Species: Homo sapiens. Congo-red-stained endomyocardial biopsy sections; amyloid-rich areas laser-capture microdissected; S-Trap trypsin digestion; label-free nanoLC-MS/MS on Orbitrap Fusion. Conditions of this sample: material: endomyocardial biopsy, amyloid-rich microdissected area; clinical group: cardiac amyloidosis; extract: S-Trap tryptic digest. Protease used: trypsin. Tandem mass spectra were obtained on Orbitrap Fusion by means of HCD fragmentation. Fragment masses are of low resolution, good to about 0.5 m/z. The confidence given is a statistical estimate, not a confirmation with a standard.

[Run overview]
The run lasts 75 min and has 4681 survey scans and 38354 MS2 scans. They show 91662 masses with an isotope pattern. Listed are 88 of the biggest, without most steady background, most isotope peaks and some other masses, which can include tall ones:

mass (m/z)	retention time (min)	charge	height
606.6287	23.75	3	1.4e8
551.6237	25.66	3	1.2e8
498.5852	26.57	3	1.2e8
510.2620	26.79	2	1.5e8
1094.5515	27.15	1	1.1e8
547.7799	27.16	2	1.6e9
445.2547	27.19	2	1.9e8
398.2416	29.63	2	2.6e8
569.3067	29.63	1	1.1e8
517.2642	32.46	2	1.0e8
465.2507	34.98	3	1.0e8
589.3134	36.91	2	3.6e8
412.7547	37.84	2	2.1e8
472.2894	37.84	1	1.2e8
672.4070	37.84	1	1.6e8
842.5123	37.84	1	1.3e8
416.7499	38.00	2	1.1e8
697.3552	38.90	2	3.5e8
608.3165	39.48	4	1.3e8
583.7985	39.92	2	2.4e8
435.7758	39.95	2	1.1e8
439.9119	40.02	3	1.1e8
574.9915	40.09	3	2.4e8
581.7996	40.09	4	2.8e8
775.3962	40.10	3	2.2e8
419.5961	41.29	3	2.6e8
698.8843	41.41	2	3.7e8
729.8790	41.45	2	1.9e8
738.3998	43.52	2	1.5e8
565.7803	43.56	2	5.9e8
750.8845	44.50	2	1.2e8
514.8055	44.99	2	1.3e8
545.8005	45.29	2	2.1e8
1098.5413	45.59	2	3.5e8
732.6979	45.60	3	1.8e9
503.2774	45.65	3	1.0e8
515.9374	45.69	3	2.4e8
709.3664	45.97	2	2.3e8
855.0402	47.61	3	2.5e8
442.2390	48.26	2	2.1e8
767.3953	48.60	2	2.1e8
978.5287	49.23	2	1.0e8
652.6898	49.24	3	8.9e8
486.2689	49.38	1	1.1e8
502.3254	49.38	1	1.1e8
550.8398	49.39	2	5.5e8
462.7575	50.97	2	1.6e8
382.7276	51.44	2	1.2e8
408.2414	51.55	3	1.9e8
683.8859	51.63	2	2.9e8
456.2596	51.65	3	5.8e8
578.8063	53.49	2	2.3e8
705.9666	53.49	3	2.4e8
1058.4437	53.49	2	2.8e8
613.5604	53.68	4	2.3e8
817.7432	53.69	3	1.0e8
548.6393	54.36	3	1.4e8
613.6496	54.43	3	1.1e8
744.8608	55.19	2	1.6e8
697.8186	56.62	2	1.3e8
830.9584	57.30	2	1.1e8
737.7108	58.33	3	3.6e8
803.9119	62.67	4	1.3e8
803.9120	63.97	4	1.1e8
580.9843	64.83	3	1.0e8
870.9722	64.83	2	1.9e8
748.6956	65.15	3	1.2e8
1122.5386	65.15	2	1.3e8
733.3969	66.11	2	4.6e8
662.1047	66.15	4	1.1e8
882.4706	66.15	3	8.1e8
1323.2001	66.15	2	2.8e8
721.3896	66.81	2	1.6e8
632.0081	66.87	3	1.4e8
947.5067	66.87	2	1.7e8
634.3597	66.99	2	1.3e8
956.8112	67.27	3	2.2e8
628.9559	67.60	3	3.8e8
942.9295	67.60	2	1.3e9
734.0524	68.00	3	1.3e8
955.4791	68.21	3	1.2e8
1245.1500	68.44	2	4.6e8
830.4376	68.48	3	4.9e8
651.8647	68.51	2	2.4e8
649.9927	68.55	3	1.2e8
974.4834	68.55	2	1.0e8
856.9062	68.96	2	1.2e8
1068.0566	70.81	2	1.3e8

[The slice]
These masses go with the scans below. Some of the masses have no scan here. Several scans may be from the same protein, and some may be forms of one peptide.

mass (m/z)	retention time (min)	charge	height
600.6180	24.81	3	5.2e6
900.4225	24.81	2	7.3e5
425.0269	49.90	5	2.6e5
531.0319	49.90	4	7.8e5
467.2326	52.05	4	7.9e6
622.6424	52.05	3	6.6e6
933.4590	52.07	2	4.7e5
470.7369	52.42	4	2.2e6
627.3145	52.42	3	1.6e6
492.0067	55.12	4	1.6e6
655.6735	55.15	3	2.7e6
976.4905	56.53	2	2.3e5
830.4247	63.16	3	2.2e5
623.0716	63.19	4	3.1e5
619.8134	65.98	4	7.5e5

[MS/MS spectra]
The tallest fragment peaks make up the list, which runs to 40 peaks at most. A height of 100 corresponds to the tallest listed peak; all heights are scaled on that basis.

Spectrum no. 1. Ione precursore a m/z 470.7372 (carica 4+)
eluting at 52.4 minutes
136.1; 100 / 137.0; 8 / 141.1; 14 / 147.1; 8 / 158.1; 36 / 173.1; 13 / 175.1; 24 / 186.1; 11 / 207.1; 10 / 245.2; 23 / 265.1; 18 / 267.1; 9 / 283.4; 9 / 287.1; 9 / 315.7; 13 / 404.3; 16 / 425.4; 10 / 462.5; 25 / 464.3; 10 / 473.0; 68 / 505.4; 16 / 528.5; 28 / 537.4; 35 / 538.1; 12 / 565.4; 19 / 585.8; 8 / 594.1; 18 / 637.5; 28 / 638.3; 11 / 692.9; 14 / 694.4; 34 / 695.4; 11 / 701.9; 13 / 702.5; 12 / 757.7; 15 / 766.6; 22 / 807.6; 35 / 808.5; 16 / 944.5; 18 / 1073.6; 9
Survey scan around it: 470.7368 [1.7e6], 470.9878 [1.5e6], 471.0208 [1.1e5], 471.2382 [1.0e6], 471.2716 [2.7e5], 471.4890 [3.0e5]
ID: NAYEESLEHLETFK(+14.02)R
Posterior probability: 0.85
Lower-ranked matches: anything else (confidence 0.15)
Annotated peaks:
y1: 175.1
y3: 464.3
y4: 565.4
y4^2+: 283.4
y6: 807.6
y7: 944.5
y7^2+: 473.0
y7^3+: 315.7
y10^2+: 637.5
y10^3+: 425.4
y11^2+: 701.9
y12^2+: 766.6
b2: 186.1
a2: 158.1
b7^2+ or y6^2+: 404.3
b9-18^2+ or y8-18^2+: 528.5
y8^2+ or b9^2+: 537.4
y9^2+ or b10^2+: 594.1
y5 or b6: 694.4
y8 or b9: 1073.6
Imm-Y: 136.1
y6 isotope: 808.5

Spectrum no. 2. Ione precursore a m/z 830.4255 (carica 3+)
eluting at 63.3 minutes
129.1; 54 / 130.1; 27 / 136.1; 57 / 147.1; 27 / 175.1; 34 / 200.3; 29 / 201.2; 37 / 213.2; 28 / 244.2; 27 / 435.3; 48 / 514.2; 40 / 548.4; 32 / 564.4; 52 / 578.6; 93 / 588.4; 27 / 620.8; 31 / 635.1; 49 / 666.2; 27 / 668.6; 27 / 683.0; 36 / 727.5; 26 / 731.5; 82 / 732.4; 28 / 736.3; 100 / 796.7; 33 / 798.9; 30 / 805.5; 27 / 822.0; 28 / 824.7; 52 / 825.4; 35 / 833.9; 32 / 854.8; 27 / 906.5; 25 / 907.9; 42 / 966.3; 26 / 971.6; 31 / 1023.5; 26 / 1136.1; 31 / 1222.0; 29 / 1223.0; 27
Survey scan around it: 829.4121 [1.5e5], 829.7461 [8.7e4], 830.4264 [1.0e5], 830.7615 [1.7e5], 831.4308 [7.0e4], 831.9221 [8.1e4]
ID: RENK(+14.02)NLQEEISDLTEQLGSSGK
Posterior probability: 0.60
Lower-ranked matches: RE(+14.02)NKNLQEEISDLTEQLGSSGK (confidence 0.10); RENKNLQE(+14.02)EISDLTEQLGSSGK (confidence 0.10); R(+14.02)ENKNLQEEISDLTEQLGSSGK (confidence 0.05); anything else (confidence 0.15)
These differ only in where the modification sits.
Annotated peaks for the first candidate:
y1: 147.1
y5: 435.3
y6: 548.4
y8: 805.5
y9: 906.5
y15^2+: 796.7
b8^2+: 514.2
b9^2+: 578.6
b10^2+: 635.1
b12^2+: 736.3
b15^2+: 907.9
b16^2+: 971.6
a1 or y1-18: 129.1
parent-18^3+: 824.7

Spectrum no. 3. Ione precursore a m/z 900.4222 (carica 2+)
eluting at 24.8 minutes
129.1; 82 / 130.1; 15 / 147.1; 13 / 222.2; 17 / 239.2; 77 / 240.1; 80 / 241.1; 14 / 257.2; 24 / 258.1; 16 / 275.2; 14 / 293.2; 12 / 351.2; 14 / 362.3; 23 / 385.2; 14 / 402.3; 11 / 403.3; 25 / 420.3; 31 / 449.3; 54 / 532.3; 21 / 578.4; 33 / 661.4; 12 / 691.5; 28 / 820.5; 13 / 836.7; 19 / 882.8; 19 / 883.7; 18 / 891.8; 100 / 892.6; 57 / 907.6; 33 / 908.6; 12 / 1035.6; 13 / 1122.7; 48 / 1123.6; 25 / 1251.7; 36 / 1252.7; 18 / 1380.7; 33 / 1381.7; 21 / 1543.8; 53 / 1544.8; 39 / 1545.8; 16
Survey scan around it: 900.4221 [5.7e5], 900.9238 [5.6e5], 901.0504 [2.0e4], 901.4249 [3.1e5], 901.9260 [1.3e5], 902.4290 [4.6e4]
ID: QKYEESQSELESSQK
Posterior probability: 0.99
Lower-ranked matches: n/a
Annotated peaks:
y1: 147.1
y2: 275.2
y3: 362.3
y4: 449.3
y5: 578.4
y6: 691.5
y7: 820.5
y8: 907.6
y9: 1035.6
y10: 1122.7
y11: 1251.7
y12: 1380.7
y13: 1543.8
y14^2+: 836.7
b2: 257.2
b3: 420.3
y1-18: 129.1
b2-18: 239.2
b2-17: 240.1
b3-18: 402.3
b3-17: 403.3
b4-17: 532.3
b5-17: 661.4
parent-18^2+: 891.8
y8 isotope: 908.6
y10 isotope: 1123.6
y11 isotope: 1252.7
y12 isotope: 1381.7
y13 isotope: 1544.8

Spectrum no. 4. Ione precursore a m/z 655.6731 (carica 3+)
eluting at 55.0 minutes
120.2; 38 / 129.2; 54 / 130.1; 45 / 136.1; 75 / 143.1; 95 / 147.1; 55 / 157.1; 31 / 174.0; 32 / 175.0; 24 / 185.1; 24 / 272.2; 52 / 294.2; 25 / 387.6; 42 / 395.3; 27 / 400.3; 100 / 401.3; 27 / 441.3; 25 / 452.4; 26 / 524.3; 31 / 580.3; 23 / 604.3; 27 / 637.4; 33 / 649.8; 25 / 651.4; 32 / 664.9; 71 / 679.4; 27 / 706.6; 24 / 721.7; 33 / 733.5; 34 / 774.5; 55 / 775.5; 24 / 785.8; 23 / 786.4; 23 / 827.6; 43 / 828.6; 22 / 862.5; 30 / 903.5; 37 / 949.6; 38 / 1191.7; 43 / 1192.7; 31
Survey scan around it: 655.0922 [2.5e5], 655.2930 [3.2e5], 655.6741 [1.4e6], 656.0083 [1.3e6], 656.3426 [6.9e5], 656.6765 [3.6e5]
ID: LK(+14.02)NAYEESLEHLETFK
Posterior probability: 0.85
Lower-ranked matches: anything else (confidence 0.15)
Annotated peaks:
y1: 147.1
y2: 294.2
y3: 395.3
y4: 524.3
y5: 637.4
y6: 774.5
y7: 903.5
y7^2+: 452.4
b4: 441.3
b5: 604.3
b6: 733.5
b7: 862.5
b8: 949.6
b10: 1191.7
b11^2+: 664.9
b12^2+: 721.7
b13^2+: 785.8
b14-18^2+: 827.6
parent-18^3+: 649.8
Imm-F: 120.2
Imm-Y: 136.1
y6 isotope: 775.5
b10 isotope: 1192.7

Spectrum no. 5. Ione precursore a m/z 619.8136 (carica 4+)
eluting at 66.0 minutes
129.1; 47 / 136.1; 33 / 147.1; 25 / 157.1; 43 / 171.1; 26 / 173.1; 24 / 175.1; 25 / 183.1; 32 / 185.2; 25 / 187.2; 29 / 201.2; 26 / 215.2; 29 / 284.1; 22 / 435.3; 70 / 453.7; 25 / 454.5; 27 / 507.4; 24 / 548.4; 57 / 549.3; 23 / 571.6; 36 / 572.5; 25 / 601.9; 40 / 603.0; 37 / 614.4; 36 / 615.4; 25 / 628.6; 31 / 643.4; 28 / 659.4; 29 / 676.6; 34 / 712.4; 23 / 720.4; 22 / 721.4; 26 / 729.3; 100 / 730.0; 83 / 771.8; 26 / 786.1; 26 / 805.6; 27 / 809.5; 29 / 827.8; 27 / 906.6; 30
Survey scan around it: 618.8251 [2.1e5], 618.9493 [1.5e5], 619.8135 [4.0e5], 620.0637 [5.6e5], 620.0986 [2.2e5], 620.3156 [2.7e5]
ID: RENKN(+0.98)LQEEISDLTEQLGSSGK
Posterior probability: 0.50
Lower-ranked matches: REN(+0.98)KNLQEEISDLTEQLGSSGK (confidence 0.40)
These differ only in where the modification sits.
Annotated peaks for the first candidate:
y1: 147.1
y5: 435.3
y6: 548.4
y7: 676.6
y8: 805.6
y9: 906.6
b5: 643.4
b8^2+: 507.4
b10^2+: 628.6
b12^2+: 729.3
b13^2+: 786.1
y2-17: 187.2
b12-18^2+: 720.4
b14-18^2+: 827.8
a1 or y1-18: 129.1
y6 isotope: 549.3

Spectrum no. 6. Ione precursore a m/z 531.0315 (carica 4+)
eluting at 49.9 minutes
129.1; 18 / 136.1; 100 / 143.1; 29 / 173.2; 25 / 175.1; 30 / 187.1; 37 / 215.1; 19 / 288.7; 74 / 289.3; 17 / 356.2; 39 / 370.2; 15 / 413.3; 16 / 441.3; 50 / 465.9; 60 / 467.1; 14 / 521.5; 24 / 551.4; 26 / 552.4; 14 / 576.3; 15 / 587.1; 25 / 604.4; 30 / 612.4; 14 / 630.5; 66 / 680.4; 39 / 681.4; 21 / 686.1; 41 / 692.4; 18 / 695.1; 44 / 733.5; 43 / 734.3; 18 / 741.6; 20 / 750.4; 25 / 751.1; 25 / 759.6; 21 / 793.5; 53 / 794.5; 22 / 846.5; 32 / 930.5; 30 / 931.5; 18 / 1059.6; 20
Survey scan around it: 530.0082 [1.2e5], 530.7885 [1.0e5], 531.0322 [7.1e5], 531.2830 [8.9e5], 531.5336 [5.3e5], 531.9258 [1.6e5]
Against scan 4, the neutral mass is about 156.10 Da heavier. The peaks in common include that scan's b4, b5 and b6. Moved by the same mass: scan 4's y3 to 551.4 (y4 here), y4 to 680.4 (y5 here), y5 to 793.5 (y6 here), y6 to 930.5 (y7 here), y7 to 1059.6 (y8 here).
ID: LK(+14.02)NAYEESLEHLETFKR
Posterior probability: 0.85
Lower-ranked matches: anything else (confidence 0.15)
Annotated peaks:
y1: 175.1
y4: 551.4
y5: 680.4
y6: 793.5
y7: 930.5
y7^2+: 465.9
y8: 1059.6
y9^2+: 587.1
y10^2+: 630.5
y11^2+: 695.1
y12^2+: 759.6
b3: 370.2
b4: 441.3
b5: 604.4
b6: 733.5
y8-18^2+: 521.5
y12-18^2+: 750.4
a4: 413.3
Imm-Y: 136.1
y5 isotope: 681.4
b6 isotope: 734.3
y6 isotope: 794.5

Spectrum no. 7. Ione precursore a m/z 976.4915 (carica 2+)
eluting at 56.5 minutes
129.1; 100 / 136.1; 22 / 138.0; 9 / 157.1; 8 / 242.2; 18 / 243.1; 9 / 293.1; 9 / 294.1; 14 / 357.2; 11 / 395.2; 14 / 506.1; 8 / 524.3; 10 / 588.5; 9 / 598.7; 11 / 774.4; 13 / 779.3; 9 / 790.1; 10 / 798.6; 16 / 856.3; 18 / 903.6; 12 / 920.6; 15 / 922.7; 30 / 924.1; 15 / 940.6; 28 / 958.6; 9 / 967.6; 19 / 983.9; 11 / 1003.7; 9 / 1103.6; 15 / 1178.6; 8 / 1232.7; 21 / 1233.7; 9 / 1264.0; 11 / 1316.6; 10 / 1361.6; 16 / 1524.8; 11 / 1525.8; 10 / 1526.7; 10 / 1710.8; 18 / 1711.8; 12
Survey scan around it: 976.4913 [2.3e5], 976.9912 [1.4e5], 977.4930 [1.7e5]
Relative to scan 4, this peptide measures about 13.03 Da lighter. The peaks in common include scan 4's y2, y3, y4, y6 and y7. Shifted by that mass: scan 4's b10 to 1178.6.
ID: LKN(+0.98)AYEESLEHLETFK
Posterior probability: 0.98
Lower-ranked matches: n/a
Annotated peaks:
y2: 294.1
y3: 395.2
y4: 524.3
y6: 774.4
y7: 903.6
y9: 1103.6
y10: 1232.7
y11: 1361.6
y12: 1524.8
y13^2+: 798.6
y14: 1710.8
b2: 242.2
b3: 357.2
b10: 1178.6
y1-18: 129.1
parent-18^2+: 967.6
Imm-Y: 136.1
y10 isotope: 1233.7
y12 isotope: 1525.8
y14 isotope: 1711.8

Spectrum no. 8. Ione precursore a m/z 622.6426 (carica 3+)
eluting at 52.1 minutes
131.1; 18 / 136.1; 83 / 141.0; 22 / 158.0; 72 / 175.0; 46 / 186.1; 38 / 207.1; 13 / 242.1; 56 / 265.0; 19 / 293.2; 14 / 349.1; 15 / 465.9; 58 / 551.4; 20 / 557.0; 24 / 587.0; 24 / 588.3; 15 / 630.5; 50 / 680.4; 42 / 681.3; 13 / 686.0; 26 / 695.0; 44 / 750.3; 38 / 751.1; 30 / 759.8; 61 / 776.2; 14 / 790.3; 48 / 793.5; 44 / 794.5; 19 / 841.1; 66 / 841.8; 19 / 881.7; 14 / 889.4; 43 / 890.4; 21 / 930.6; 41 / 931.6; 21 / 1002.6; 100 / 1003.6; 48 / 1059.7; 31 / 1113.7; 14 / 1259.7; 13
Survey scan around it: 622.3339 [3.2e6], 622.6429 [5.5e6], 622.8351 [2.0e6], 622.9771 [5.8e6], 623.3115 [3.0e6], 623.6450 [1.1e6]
Relative to scan 1, the neutral mass is about 14.01 Da lighter. Shared peaks include that scan's b2 and y1. Shifted by that mass, divided by the ion's charge: that scan's y4 to 551.4, y6 to 793.5, y7 to 930.6, y7^2+ to 465.9, y10^2+ to 630.5.
ID: NAYEESLEHLETFKR
Posterior probability: 0.99
Lower-ranked matches: n/a
Annotated peaks:
y1: 175.0
y4: 551.4
y5: 680.4
y6: 793.5
y7: 930.6
y7^2+: 465.9
y8: 1059.7
y9^2+: 587.0
y10: 1259.7
y10^2+: 630.5
y11^2+: 695.0
y12^2+: 759.8
y13^2+: 841.1
b2: 186.1
b3: 349.1
y11-18^2+: 686.0
a2: 158.0
Imm-Y: 136.1
y5 isotope: 681.3
y6 isotope: 794.5
y7 isotope: 931.6

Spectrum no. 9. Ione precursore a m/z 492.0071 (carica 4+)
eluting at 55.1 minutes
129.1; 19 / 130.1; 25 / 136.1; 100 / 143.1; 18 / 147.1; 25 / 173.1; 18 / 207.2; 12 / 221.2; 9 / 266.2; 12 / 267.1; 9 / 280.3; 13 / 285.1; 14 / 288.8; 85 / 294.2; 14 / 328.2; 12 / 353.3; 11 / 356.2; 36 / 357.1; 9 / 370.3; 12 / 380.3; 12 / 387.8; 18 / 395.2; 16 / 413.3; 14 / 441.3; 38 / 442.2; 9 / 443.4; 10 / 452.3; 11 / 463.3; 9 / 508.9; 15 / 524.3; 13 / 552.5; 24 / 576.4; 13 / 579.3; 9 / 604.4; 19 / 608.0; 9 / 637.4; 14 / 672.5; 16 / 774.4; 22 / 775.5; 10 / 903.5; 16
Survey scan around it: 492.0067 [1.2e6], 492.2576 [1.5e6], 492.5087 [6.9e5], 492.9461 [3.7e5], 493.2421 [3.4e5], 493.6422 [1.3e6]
Same neutral mass as scan 4, at another charge and at about the same time. Recurring here: that scan's y1, y2, y3, y4, y5, y6, y7 and y7^2+.
ID: LK(+14.02)NAYEESLEHLETFK
Posterior probability: 0.60
Lower-ranked matches: anything else (confidence 0.40)
Annotated peaks:
y1: 147.1
y2: 294.2
y3: 395.2
y4: 524.3
y5: 637.4
y6: 774.4
y6^2+: 387.8
y7: 903.5
y7^2+: 452.3
y8^2+: 508.9
y9^2+: 552.5
b3: 370.3
b4: 441.3
b4^2+: 221.2
b5: 604.4
y1-17: 130.1
y10-18^2+: 608.0
y11-18^2+: 672.5
b3-17: 353.3
a4: 413.3
a5: 576.4
y1-18 or b2^2+: 129.1
Imm-Y: 136.1
b4 isotope: 442.2
y6 isotope: 775.5

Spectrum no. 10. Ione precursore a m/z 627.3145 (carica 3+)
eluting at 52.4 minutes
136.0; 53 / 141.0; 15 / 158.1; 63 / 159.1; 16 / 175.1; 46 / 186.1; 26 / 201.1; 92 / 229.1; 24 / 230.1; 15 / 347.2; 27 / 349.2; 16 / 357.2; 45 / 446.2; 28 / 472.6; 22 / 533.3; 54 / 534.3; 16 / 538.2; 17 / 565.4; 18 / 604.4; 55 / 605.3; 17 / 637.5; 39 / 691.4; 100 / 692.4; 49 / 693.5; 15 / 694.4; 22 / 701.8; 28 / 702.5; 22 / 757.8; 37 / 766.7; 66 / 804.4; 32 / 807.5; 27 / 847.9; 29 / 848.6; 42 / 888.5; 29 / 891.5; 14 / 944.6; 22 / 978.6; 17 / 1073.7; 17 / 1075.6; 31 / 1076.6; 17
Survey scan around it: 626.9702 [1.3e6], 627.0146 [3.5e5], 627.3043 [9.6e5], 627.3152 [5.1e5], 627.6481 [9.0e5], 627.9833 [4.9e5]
The same neutral mass as scan 1, in a different charge state and at about the same time. Shared peaks include scan 1's b2, y1, y4, y6, y7, y10^2+, y11^2+ and y12^2+.
ID: NAYEESLEHLETFK(+14.02)R
Posterior probability: 0.85
Lower-ranked matches: anything else (confidence 0.15)
Annotated peaks:
y1: 175.1
y4: 565.4
y5: 694.4
y6: 807.5
y7: 944.6
y8: 1073.7
y10^2+: 637.5
y11^2+: 701.8
y12^2+: 766.7
y13^2+: 847.9
b2: 186.1
b3: 349.2
y3-18: 446.2
a2: 158.1
Imm-Y: 136.0

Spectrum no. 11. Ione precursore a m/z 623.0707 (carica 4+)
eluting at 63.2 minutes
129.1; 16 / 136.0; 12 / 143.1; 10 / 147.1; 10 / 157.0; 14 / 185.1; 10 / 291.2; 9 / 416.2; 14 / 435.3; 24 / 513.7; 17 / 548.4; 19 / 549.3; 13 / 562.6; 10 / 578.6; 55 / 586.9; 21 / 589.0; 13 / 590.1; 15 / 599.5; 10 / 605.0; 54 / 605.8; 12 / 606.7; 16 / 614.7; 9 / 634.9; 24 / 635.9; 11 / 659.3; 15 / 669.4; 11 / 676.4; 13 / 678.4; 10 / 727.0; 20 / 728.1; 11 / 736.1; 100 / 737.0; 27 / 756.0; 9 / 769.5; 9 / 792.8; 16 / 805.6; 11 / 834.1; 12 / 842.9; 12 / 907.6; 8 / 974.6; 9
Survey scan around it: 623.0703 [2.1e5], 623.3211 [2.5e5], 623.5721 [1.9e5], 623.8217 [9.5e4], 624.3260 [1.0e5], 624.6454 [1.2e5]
ID: RENK(+14.02)NLQEEISDLTEQLGSSGK
Posterior probability: 0.65
Lower-ranked matches: RE(+14.02)NKNLQEEISDLTEQLGSSGK (confidence 0.10); R(+14.02)ENKNLQEEISDLTEQLGSSGK (confidence 0.05); anything else (confidence 0.20)
These differ only in where the modification sits.
Annotated peaks for the first candidate:
y1: 147.1
y3: 291.2
y5: 435.3
y6: 548.4
y7: 676.4
y8: 805.6
y18^2+: 974.6
b6: 769.5
b9^2+: 578.6
b10^2+: 634.9
b11^2+: 678.4
b12^2+: 736.1
b13^2+: 792.8
b14^2+: 842.9
b14^3+: 562.6
b15^2+: 907.6
b11-18^2+: 669.4
b12-18^2+: 727.0
b14-18^2+: 834.1
a1 or y1-18: 129.1

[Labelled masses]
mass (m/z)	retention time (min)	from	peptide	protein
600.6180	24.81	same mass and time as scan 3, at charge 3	QKYEESQSELESSQK	MYH7 (or a close relative)
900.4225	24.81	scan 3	QKYEESQSELESSQK	MYH7 (or a close relative)
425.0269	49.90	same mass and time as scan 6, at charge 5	LK(+14.02)NAYEESLEHLETFKR	MYH7 (or a close relative)
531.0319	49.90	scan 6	LK(+14.02)NAYEESLEHLETFKR	MYH7 (or a close relative)
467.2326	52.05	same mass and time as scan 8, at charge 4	NAYEESLEHLETFKR	MYH7 (or a close relative)
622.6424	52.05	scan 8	NAYEESLEHLETFKR	MYH7 (or a close relative)
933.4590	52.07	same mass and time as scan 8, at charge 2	NAYEESLEHLETFKR	MYH7 (or a close relative)
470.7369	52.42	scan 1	NAYEESLEHLETFK(+14.02)R	MYH7 (or a close relative)
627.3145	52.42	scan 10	NAYEESLEHLETFK(+14.02)R	MYH7 (or a close relative)
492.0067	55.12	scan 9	LK(+14.02)NAYEESLEHLETFK (uncertain)	MYH7 (or a close relative), if the peptide is right
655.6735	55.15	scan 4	LK(+14.02)NAYEESLEHLETFK	MYH7 (or a close relative)
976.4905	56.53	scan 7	LKN(+0.98)AYEESLEHLETFK	MYH7 (or a close relative)
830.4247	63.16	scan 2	RENK(+14.02)NLQEEISDLTEQLGSSGK (site uncertain)	MYH7
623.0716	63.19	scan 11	RENK(+14.02)NLQEEISDLTEQLGSSGK (uncertain)	MYH7, if the peptide is right
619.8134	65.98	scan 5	RENKN(+0.98)LQEEISDLTEQLGSSGK (site uncertain)	MYH7

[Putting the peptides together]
- Scans 1, 2, 3, 4, 5, 6, 7, 8 and 10: 5 peptides of Myosin-7 (MYH7, P12883). These scans cover residues 1458-1472 and 1484-1521 of its 1935 residues. 4 of the peptides could also come from a close relative. Scans 9 and 11 may belong here too.